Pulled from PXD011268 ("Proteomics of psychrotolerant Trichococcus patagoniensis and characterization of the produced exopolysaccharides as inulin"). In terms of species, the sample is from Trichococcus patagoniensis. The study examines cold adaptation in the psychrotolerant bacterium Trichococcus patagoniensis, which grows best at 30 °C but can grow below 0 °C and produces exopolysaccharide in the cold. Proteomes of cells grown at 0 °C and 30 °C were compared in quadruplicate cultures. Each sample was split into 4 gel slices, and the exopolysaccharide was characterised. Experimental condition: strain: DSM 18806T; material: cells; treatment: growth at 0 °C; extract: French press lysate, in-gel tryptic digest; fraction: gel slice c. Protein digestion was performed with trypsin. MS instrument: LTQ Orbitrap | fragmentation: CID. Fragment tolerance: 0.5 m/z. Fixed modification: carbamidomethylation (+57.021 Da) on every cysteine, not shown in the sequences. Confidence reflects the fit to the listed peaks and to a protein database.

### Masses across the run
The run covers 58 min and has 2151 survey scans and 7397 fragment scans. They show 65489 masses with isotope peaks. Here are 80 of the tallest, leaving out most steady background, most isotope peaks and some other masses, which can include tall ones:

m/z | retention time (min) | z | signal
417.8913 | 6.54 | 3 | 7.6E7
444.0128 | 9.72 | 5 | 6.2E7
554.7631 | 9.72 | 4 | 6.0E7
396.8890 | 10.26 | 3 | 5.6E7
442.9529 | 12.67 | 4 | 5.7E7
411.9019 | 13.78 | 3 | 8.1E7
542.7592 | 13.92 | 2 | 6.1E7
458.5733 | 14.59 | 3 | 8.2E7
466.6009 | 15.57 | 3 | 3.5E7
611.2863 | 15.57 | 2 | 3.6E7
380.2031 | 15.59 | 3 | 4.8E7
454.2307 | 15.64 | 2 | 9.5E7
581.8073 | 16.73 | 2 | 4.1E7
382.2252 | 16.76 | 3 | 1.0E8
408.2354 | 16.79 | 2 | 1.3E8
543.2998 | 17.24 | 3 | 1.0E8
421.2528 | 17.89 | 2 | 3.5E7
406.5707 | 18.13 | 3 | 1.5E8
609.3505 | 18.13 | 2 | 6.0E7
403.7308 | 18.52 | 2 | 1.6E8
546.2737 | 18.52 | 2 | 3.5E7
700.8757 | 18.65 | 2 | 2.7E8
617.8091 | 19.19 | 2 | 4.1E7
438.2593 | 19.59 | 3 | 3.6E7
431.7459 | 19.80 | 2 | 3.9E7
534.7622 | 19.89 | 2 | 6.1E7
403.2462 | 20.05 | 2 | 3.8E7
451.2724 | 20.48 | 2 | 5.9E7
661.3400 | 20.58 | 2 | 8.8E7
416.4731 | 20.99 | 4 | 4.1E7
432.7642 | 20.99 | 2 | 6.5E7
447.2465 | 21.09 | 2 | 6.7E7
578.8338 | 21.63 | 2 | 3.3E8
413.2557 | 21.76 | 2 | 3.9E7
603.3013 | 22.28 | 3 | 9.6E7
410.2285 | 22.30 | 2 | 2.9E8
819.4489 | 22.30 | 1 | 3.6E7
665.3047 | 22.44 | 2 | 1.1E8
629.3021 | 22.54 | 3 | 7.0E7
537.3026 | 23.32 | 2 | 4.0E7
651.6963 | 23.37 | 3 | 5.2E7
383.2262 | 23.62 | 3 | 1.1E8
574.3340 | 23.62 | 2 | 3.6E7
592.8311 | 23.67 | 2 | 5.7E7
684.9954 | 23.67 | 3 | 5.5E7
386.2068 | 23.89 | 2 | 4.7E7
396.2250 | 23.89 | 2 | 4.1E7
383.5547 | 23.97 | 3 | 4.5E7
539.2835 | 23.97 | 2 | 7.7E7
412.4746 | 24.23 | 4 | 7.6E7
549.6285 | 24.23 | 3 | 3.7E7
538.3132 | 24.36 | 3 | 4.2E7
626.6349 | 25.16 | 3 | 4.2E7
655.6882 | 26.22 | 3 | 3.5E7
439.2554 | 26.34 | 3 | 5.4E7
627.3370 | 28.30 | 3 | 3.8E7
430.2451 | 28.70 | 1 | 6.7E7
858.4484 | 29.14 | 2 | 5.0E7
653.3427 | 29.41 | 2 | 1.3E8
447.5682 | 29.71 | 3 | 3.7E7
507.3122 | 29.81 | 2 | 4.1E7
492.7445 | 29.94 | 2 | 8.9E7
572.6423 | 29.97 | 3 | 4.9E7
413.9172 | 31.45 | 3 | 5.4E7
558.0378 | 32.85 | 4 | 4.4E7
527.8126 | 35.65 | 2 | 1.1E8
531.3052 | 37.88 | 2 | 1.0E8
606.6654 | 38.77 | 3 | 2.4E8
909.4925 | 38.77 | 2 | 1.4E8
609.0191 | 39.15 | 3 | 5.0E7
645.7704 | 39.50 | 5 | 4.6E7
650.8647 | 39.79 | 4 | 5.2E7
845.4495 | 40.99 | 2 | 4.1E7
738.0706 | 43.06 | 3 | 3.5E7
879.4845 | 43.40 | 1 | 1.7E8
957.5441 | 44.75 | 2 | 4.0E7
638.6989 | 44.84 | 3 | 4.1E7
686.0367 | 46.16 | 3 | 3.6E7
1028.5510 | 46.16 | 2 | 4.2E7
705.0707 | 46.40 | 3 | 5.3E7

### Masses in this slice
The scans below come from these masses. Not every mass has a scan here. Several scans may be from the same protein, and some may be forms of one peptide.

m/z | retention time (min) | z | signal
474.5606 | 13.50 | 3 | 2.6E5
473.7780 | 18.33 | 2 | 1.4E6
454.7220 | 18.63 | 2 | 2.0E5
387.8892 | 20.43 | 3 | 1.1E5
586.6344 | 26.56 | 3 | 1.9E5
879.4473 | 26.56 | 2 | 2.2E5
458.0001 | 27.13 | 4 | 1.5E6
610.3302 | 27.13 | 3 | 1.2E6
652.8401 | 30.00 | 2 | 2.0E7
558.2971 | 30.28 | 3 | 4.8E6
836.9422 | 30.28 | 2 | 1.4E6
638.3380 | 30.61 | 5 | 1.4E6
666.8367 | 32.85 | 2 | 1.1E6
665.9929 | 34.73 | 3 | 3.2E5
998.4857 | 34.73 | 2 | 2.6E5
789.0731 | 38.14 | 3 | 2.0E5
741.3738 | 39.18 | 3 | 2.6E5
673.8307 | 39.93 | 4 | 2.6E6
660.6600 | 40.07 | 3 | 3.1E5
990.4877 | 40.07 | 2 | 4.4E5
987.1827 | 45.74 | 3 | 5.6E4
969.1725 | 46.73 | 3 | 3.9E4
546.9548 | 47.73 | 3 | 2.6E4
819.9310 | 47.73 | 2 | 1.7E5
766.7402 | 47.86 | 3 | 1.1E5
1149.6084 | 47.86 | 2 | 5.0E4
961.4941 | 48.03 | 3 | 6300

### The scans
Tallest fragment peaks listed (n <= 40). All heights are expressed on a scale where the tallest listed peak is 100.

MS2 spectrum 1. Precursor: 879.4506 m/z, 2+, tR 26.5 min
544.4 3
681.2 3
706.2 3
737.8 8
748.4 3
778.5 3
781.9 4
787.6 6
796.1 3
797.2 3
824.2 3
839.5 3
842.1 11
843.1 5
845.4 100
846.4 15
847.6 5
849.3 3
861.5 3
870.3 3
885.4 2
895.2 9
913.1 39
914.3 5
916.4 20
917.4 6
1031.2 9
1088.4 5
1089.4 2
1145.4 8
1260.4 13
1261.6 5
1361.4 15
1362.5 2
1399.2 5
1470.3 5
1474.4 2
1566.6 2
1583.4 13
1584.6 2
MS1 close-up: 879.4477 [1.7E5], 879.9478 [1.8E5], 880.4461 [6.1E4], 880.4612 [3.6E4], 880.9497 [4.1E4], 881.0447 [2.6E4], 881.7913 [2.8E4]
First choice: IAVLTS[Formyl]GGDAPGM[Oxidation]NAAIR, high
Source protein: ATP-dependent 6-phosphofructokinase (pfkA, A0A2T5ILH8)
Fragment ions: y7 at 748.4 | y8 at 845.4 | y9 at 916.4 | y10 at 1031.2 | y11 at 1088.4 | y12 at 1145.4 | y13 at 1260.4 | y14 at 1361.4 | y14^2+ at 681.2 | y15 at 1474.4 | y15^2+ at 737.8 | b9 at 842.1 | b10 at 913.1 | b16 at 1470.3 | b17 at 1583.4 | b9-H2O at 824.2 | b10-H2O at 895.2 | b17-NH3 at 1566.6 | precursor-H2O^2+ at 870.3 | b9 13C at 843.1 | y8 13C at 846.4 | b10 13C at 914.3 | y9 13C at 917.4 | y11 13C at 1089.4 | y13 13C at 1261.6 | y14 13C at 1362.5 | b17 13C at 1584.6

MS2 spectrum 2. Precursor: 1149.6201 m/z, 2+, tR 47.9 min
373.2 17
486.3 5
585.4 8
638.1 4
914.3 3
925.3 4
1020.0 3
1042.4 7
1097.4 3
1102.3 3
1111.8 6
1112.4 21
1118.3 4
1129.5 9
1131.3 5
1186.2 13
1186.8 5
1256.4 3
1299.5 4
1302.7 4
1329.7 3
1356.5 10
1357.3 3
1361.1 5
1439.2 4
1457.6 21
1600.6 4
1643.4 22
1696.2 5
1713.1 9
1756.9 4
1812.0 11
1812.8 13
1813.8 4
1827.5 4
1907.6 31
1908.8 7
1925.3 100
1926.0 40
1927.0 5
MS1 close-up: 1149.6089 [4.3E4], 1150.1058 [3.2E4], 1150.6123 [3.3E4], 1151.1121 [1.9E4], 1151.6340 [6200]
First choice: NAGDIALWTGIGSGAESIVIPEK, high
Source protein: ATP-dependent 6-phosphofructokinase (pfkA, A0A2T5ILH8)
Fragment ions: y3 at 373.2 | y4 at 486.3 | y5 at 585.4 | y10 at 1042.4 | y11 at 1129.5 | y12 at 1186.2 | y13 at 1299.5 | y14 at 1356.5 | y15 at 1457.6 | y16 at 1643.4 | y17 at 1756.9 | b11 at 1112.4 | b13 at 1256.4 | b17 at 1600.6 | b20 at 1926.0 | b7-NH3 at 638.1 | b9-NH3 at 925.3 | b20-NH3 at 1908.8 | y14 13C at 1357.3 | b20 13C at 1927.0

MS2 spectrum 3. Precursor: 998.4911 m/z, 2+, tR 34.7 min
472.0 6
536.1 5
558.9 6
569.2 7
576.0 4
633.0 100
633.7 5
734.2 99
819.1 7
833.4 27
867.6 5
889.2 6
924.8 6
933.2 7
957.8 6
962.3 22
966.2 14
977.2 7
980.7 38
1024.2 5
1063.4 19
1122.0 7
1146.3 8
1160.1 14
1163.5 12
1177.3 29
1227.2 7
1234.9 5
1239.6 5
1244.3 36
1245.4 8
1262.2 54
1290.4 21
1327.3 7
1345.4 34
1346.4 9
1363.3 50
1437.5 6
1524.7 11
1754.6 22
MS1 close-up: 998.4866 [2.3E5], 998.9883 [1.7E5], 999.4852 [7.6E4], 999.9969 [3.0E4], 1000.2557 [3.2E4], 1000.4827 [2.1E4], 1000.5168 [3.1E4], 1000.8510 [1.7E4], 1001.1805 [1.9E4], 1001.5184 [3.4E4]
First choice: IQDDSFLNTEVTPEM[Oxidation]LK, very high
Source protein: Chorismate synthase (aroC, A0A2T5IN05)
Fragment ions: y4 at 536.1 | y5 at 633.0 | y6 at 734.2 | y7 at 833.4 | y8 at 962.3 | y9 at 1063.4 | y10 at 1177.3 | y11 at 1290.4 | y12 at 1437.5 | y13 at 1524.7 | y15 at 1754.6 | b4 at 472.0 | b5 at 558.9 | b7 at 819.1 | b8 at 933.2 | b10 at 1163.5 | b11 at 1262.2 | b12 at 1363.3 | b10-NH3 at 1146.3 | b11-H2O at 1244.3 | b12-H2O at 1345.4 | b12-H2O 13C at 1346.4

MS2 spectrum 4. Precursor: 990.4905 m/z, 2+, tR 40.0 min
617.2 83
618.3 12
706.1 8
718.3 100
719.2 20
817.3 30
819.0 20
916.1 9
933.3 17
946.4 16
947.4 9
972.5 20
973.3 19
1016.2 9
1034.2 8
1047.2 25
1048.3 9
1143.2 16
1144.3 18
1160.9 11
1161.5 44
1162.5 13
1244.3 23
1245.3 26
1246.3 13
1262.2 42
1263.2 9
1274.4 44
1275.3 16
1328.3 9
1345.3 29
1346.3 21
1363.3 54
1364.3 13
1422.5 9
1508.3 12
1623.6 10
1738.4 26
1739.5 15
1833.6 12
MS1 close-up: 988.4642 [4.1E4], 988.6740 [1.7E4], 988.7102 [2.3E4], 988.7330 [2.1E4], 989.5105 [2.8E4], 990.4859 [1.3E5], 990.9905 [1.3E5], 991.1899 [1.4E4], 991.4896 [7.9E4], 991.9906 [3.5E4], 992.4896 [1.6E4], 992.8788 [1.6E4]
Against scan 3, the neutral mass is about 16.00 Da lighter. Recurring here: that scan's b7, b8, b11 and b12. Moved by the same mass: scan 3's y5 to 617.2, y6 to 718.3, y7 to 817.3, y8 to 946.4, y9 to 1047.2.
First choice: IQDDSFLNTEVTPEMLK, very high
Source protein: Chorismate synthase (aroC, A0A2T5IN05)
Fragment ions: y5 at 617.2 | y6 at 718.3 | y7 at 817.3 | y8 at 946.4 | y9 at 1047.2 | y10 at 1161.5 | y11 at 1274.4 | y14 at 1623.6 | y15 at 1738.4 | b6 at 706.1 | b7 at 819.0 | b8 at 933.3 | b9 at 1034.2 | b11 at 1262.2 | b12 at 1363.3 | b16 at 1833.6 | y10-NH3 at 1144.3 | b8-NH3 at 916.1 | b9-H2O at 1016.2 | b11-H2O at 1244.3 | b11-NH3 at 1245.3 | y5 13C at 618.3 | y6 13C at 719.2 | y8 13C at 947.4 | y9 13C at 1048.3 | y10 13C at 1162.5 | b11-NH3 13C at 1246.3 | b11 13C at 1263.2 | y11 13C at 1275.3 | b12 13C at 1364.3 | y15 13C at 1739.5

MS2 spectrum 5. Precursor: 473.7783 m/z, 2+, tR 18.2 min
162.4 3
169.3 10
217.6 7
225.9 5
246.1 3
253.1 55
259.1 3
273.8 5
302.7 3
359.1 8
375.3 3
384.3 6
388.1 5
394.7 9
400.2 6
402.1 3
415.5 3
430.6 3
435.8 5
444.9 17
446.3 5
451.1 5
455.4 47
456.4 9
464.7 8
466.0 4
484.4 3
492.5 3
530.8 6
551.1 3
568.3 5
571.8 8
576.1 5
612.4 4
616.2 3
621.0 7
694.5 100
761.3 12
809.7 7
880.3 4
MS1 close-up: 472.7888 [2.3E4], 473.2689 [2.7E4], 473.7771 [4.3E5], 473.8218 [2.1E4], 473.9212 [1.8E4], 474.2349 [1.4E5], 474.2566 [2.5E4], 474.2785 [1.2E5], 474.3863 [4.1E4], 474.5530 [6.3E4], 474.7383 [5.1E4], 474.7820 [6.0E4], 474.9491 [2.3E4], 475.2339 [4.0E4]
First choice: HDPIIVPR, low
Source protein: Chorismate synthase (aroC, A0A2T5IN05), if the peptide is right
Fragment ions: y4 at 484.4 | y6 at 694.5 | b2 at 253.1 | precursor-H2O^2+ at 464.7

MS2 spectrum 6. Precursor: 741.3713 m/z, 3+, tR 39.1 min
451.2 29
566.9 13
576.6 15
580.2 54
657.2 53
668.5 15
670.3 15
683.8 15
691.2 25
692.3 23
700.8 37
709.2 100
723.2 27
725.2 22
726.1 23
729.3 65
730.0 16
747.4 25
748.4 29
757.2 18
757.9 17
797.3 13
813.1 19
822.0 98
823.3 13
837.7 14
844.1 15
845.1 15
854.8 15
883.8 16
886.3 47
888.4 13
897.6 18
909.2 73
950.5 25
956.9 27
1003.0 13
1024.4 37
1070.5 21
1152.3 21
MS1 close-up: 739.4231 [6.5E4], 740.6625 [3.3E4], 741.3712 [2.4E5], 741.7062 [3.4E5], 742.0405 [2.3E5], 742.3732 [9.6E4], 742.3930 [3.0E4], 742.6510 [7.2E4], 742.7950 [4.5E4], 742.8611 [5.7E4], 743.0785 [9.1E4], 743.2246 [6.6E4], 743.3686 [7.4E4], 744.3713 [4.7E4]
First choice: GFATKELPLLNESLEEEM[Oxidation]R, very high
Source protein: Chorismate synthase (aroC, A0A2T5IN05)
Fragment ions: y3 at 451.2 | y4 at 580.2 | y5 at 709.2 | y7 at 909.2 | y9 at 1152.3 | y9^2+ at 576.6 | b7 at 747.4 | b10 at 1070.5 | b12^2+ at 657.2 | b13^2+ at 700.8 | b15^2+ at 822.0 | b16^2+ at 886.3 | b18^2+ at 1024.4 | y5-H2O at 691.2 | b14-H2O^2+ at 748.4 | b7-H2O or y12-H2O^2+ at 729.3

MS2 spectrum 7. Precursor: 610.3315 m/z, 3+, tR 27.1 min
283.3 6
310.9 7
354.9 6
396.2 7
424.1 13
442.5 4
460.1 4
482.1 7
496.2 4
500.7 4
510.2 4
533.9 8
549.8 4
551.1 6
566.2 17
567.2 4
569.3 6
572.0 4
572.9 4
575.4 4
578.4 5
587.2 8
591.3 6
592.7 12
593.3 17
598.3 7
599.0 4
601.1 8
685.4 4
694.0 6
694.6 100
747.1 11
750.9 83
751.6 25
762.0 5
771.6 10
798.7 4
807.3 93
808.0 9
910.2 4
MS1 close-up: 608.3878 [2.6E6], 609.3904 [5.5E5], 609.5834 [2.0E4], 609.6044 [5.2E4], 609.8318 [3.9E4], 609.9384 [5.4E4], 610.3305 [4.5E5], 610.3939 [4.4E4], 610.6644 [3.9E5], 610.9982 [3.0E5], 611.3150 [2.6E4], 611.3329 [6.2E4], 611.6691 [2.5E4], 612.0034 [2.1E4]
First choice: GGTILYSARYPEFAKR, high
Source protein: ATP-dependent 6-phosphofructokinase (pfkA, A0A2T5ILH8)
Fragment ions: y6 at 747.1 | y8^2+ at 533.9 | y9^2+ at 569.3 | y11^2+ at 694.6 | y12^2+ at 750.9 | y13^2+ at 807.3 | b5-H2O at 424.1 | b6-H2O at 587.2

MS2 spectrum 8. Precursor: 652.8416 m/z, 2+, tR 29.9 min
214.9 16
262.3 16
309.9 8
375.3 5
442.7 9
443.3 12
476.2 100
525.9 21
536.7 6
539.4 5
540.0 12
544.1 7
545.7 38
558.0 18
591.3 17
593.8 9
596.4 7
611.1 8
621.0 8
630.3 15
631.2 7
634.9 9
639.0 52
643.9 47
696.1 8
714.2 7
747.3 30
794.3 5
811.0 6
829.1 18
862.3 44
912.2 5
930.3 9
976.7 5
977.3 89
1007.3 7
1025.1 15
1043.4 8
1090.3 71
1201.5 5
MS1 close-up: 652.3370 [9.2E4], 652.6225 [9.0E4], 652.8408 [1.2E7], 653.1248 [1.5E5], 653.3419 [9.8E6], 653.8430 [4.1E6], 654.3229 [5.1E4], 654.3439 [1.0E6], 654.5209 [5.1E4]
First choice: LTIDDVGDTISR, very high
Source protein: ATP-dependent 6-phosphofructokinase (pfkA, A0A2T5ILH8)
Fragment ions: y2 at 262.3 | y3 at 375.3 | y4 at 476.2 | y5 at 591.3 | y7 at 747.3 | y8 at 862.3 | y9 at 977.3 | y10 at 1090.3 | y10^2+ at 545.7 | y11^2+ at 596.4 | b2 at 214.9 | b4 at 443.3 | b5 at 558.0 | b7 at 714.2 | b8 at 829.1 | b9 at 930.3 | b10 at 1043.4 | y6-H2O at 630.3 | y10-H2O^2+ at 536.7 | b3-H2O at 309.9 | b5-H2O at 540.0 | b7-H2O at 696.1 | b9-H2O at 912.2 | precursor-H2O^2+ at 643.9

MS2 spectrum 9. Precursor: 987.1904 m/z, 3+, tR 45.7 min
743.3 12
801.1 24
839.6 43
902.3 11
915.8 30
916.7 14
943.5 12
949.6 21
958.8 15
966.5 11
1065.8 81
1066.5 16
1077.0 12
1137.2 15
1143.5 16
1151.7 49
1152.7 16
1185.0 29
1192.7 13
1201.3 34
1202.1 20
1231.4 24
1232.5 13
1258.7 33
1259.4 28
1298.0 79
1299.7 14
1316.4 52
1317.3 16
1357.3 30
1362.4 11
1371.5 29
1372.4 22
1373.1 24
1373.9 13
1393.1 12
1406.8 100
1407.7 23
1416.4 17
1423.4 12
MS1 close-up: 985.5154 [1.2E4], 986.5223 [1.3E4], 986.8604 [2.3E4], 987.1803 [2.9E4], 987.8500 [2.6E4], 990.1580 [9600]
First choice: LTIDDVGDTISRGGTILYSARYPEFAK picked at isotope +1, very high
Source protein: ATP-dependent 6-phosphofructokinase (pfkA, A0A2T5ILH8)
Fragment ions: y10 at 1231.4 | y17^2+ at 958.8 | y19^2+ at 1065.8 | y21^2+ at 1151.7 | y22^2+ at 1201.3 | y23^2+ at 1258.7 | y23^3+ at 839.6 | y24^2+ at 1316.4 | y25^2+ at 1373.1 | y25^3+ at 915.8 | y26^2+ at 1423.4 | b22^2+ at 1185.0 | b24^2+ at 1298.0 | b25^2+ at 1371.5 | b26^2+ at 1406.8 | b25-H2O^2+ at 1362.4 | y17-H2O^2+ or y26^3+ at 949.6 | y10 13C at 1232.5

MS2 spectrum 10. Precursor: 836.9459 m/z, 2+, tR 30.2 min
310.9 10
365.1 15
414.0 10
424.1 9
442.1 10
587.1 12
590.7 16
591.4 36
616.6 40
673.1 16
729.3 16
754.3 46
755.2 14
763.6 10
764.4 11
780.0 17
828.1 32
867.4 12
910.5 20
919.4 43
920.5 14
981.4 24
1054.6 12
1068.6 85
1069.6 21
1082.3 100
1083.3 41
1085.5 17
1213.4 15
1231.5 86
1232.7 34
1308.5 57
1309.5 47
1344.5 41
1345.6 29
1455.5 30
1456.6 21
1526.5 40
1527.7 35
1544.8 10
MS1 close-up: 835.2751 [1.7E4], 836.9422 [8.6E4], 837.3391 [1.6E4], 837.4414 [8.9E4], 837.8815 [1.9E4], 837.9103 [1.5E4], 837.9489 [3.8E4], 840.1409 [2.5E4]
Against scan 7, this peptide measures about 156.10 Da lighter. Moved by the same mass, divided by the ion's charge: scan 7's y6 to 591.4 (y5 here), y11^2+ to 616.6 (y10^2+ here), y12^2+ to 673.1 (y11^2+ here), y13^2+ to 729.3 (y12^2+ here).
First choice: GGTILYSARYPEFAK, very high
Source protein: ATP-dependent 6-phosphofructokinase (pfkA, A0A2T5ILH8)
Fragment ions: y3 at 365.1 | y5 at 591.4 | y6 at 754.3 | y7 at 910.5 | y8 at 981.4 | y9 at 1068.6 | y10 at 1231.5 | y10^2+ at 616.6 | y11 at 1344.5 | y11^2+ at 673.1 | y12^2+ at 729.3 | y13^2+ at 780.0 | b5 at 442.1 | b9 at 919.4 | b10 at 1082.3 | b12 at 1308.5 | b13 at 1455.5 | b14 at 1526.5 | y10-H2O at 1213.4 | b4-H2O at 310.9 | b5-H2O at 424.1 | b6-H2O at 587.1 | a5 at 414.0 | precursor-H2O^2+ at 828.1 | y6 13C at 755.2 | b9 13C at 920.5 | y9 13C at 1069.6 | b10 13C at 1083.3 | b12 13C at 1309.5 | y11 13C at 1345.6 | b13 13C at 1456.6 | b14 13C at 1527.7

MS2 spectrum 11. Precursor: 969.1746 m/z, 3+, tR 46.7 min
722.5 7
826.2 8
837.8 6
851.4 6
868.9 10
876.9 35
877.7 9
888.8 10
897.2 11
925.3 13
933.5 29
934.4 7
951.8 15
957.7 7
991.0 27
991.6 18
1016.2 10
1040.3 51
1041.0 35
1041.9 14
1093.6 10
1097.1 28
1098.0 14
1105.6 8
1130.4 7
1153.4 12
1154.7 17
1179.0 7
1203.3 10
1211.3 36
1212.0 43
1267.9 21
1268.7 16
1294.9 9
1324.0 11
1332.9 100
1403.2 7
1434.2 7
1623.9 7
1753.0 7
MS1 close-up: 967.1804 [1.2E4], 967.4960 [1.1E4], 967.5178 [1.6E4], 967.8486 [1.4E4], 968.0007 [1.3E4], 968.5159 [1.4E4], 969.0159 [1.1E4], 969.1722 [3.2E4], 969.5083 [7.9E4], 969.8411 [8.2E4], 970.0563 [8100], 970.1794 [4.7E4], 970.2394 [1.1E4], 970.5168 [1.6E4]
First choice: LQEINDIVDIPLVLHGGSSTGDENLTR, high
Source protein: Fructose-bisphosphate aldolase class II/tagatose 1,6-diphosphate aldolase GatY/KbaY (C8U37_11144, A0A2T5IJH8)
Fragment ions: y17^2+ at 876.9 | y18^2+ at 933.5 | y19^2+ at 991.0 | y20^2+ at 1041.0 | y21^2+ at 1097.1 | y22^2+ at 1154.7 | y23^2+ at 1212.0 | y24^2+ at 1267.9 | y25^2+ at 1332.9 | y25^3+ at 888.8 | b7 at 826.2 | b8 at 925.3 | b10 at 1153.4 | b18^2+ at 957.7 | y25-NH3^2+ or y25-H2O^2+ at 1324.0

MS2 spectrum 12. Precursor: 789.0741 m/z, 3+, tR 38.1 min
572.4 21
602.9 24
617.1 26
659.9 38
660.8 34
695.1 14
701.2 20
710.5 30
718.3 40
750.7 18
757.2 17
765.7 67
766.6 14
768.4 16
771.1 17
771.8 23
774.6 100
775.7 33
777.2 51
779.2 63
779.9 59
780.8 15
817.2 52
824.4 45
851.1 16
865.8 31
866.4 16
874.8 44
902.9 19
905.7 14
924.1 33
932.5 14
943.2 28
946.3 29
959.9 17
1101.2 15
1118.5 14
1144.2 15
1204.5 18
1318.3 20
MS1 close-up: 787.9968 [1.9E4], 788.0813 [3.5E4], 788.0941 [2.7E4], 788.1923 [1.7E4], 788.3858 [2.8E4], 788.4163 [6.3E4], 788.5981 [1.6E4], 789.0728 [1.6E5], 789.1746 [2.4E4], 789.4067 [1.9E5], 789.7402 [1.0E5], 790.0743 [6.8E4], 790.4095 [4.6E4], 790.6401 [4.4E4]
Relative to scan 4, this peptide measures about 385.23 Da heavier. Shared peaks include scan 4's y5, y6, y7 and y8. Shifted by that mass: scan 4's b7 to 1204.5 (b11 here).
First choice: SVAKIQDDSFLNTEVTPEMLK, high
Source protein: Chorismate synthase (aroC, A0A2T5IN05)
Fragment ions: y5 at 617.1 | y6 at 718.3 | y7 at 817.2 | y8 at 946.3 | b11 at 1204.5 | b11^2+ at 602.9 | b12^2+ at 659.9 | b13^2+ at 710.5 | b14^2+ at 774.6 | b15^2+ at 824.4 | b16^2+ at 874.8 | b14-H2O^2+ at 765.7 | b16-H2O^2+ at 865.8 | y6-NH3 or b13-H2O^2+ at 701.2

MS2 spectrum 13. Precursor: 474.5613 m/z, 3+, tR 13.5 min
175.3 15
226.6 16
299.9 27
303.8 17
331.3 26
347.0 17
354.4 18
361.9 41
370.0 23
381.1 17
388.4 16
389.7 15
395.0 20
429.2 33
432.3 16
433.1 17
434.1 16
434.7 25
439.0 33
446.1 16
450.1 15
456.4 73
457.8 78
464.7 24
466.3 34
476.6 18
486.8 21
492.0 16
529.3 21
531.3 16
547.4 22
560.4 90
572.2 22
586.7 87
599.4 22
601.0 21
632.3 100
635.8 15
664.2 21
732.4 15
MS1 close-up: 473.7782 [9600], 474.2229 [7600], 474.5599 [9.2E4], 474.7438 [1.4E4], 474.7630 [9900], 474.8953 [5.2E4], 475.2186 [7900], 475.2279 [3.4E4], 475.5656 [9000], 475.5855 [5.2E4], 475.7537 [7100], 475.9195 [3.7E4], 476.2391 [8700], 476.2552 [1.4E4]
First choice: no confident match

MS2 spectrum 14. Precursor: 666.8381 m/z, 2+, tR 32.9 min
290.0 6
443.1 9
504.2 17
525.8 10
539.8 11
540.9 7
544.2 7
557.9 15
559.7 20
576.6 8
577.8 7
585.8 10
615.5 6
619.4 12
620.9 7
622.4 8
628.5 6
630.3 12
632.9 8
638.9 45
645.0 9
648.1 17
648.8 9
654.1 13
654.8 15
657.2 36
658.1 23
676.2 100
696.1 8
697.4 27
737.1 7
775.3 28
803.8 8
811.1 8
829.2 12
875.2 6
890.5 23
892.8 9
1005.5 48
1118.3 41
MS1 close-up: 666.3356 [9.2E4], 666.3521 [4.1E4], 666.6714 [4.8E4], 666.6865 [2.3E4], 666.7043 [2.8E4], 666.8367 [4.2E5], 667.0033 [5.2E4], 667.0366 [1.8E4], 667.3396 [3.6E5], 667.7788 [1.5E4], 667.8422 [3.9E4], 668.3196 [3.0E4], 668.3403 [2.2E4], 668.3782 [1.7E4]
Relative to scan 8, the neutral mass is about 27.99 Da heavier. Shared peaks include scan 8's b4, b5 and b8. Moved by the same mass: scan 8's y2 to 290.0, y4 to 504.2, y5 to 619.4, y7 to 775.3, y8 to 890.5.
First choice: LTIDDVGDTIS[Formyl]R, moderate / LTIDDVGDT[Formyl]ISR, very low
Localization is not certain.
Source protein: ATP-dependent 6-phosphofructokinase (pfkA, A0A2T5ILH8)
Fragment ions, taking the likeliest candidate: y2 at 290.0 | y4 at 504.2 | y5 at 619.4 | y6 at 676.2 | y7 at 775.3 | y8 at 890.5 | y9 at 1005.5 | y10 at 1118.3 | y10^2+ at 559.7 | b4 at 443.1 | b5 at 557.9 | b6 at 657.2 | b8 at 829.2

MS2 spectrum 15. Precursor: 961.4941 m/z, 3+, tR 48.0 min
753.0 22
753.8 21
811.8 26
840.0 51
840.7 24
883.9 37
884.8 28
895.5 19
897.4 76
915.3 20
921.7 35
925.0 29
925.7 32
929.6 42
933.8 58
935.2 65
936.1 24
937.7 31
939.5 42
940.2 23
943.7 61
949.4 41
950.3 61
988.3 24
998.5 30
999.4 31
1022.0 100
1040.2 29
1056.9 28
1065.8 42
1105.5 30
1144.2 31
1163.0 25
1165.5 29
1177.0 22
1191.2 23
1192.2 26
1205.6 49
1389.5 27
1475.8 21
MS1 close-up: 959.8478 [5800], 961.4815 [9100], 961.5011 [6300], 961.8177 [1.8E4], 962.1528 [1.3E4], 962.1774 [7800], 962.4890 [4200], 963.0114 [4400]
First choice: EKDQPEILSGYFNDM[Oxidation]TTGSPLAAIIR, high
Source protein: Chorismate synthase (aroC, A0A2T5IN05)
Fragment ions: y9 at 897.4 | y10 at 998.5 | y14 at 1475.8 | y15^2+ at 811.8 | y17^2+ at 921.7 | b9 at 1040.2 | b19^2+ at 1065.8 | b22^2+ at 1205.6 | b12-H2O at 1389.5 | y19^2+ or b18^2+ at 1022.0 | b19-NH3^2+ or b19-H2O^2+ at 1056.9

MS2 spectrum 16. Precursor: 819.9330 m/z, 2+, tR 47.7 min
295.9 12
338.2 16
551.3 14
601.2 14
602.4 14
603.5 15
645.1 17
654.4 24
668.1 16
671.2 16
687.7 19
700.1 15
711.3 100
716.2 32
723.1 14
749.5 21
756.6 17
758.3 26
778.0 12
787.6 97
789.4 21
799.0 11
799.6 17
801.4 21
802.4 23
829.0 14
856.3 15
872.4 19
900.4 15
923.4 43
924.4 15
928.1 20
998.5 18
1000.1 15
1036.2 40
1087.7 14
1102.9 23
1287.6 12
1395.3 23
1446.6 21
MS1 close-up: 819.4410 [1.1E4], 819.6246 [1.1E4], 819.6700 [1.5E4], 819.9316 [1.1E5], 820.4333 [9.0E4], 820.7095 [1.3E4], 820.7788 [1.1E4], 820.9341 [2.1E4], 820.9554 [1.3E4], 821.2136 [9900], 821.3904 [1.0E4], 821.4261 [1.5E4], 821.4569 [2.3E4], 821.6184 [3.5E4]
First choice: FGIDGLIVIGGDGSYR, high
Source protein: ATP-dependent 6-phosphofructokinase (pfkA, A0A2T5ILH8)
Fragment ions: y2 at 338.2 | y6 at 654.4 | y7 at 711.3 | y9 at 923.4 | y10 at 1036.2 | b7 at 716.2 | b15-H2O at 1446.6 | y9 13C at 924.4

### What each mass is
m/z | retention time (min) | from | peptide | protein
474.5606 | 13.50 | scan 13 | unlabelled | -
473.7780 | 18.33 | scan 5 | HDPIIVPR (uncertain) | aroC, if the peptide is right
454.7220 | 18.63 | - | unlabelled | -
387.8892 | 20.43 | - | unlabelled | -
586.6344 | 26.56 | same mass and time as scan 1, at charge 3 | IAVLTS[Formyl]GGDAPGM[Oxidation]NAAIR | pfkA
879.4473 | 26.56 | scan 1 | IAVLTS[Formyl]GGDAPGM[Oxidation]NAAIR | pfkA
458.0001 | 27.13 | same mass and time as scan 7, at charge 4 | GGTILYSARYPEFAKR | pfkA
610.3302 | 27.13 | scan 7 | GGTILYSARYPEFAKR | pfkA
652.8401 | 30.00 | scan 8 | LTIDDVGDTISR | pfkA
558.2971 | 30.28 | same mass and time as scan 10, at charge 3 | GGTILYSARYPEFAK | pfkA
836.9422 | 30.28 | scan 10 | GGTILYSARYPEFAK | pfkA
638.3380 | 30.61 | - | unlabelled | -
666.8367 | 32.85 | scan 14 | LTIDDVGDTIS[Formyl]R (site uncertain) | pfkA
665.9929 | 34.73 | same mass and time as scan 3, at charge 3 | IQDDSFLNTEVTPEM[Oxidation]LK | aroC
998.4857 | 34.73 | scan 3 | IQDDSFLNTEVTPEM[Oxidation]LK | aroC
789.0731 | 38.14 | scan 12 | SVAKIQDDSFLNTEVTPEMLK | aroC
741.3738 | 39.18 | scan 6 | GFATKELPLLNESLEEEM[Oxidation]R | aroC
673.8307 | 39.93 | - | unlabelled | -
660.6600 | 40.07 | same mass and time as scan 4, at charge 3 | IQDDSFLNTEVTPEMLK | aroC
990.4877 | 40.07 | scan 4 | IQDDSFLNTEVTPEMLK | aroC
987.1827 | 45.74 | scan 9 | LTIDDVGDTISRGGTILYSARYPEFAK picked at isotope +1 | pfkA
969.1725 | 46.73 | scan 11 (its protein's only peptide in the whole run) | LQEINDIVDIPLVLHGGSSTGDENLTR | Fructose-bisphosphate aldolase class II/tagatose 1,6-diphosphate aldolase GatY/KbaY (A0A2T5IJH8) (rests on one peptide)
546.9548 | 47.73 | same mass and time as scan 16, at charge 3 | FGIDGLIVIGGDGSYR | pfkA
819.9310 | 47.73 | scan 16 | FGIDGLIVIGGDGSYR | pfkA
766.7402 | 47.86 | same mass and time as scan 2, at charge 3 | NAGDIALWTGIGSGAESIVIPEK | pfkA
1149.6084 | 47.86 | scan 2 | NAGDIALWTGIGSGAESIVIPEK | pfkA
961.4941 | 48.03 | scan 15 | EKDQPEILSGYFNDM[Oxidation]TTGSPLAAIIR | aroC

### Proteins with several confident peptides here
- Scans 1, 2, 7, 8, 9, 10, 14 and 16: 7 peptides of ATP-dependent 6-phosphofructokinase (pfkA, A0A2T5ILH8). These scans cover residues 4-21, 52-79, 92-107 and 172-194 of its 320 residues.
- Scans 3, 4, 6, 12 and 15: 4 peptides of Chorismate synthase (aroC, A0A2T5IN05). These scans cover residues 60-85 and 158-197 of its 365 residues. Scan 5 may belong here too.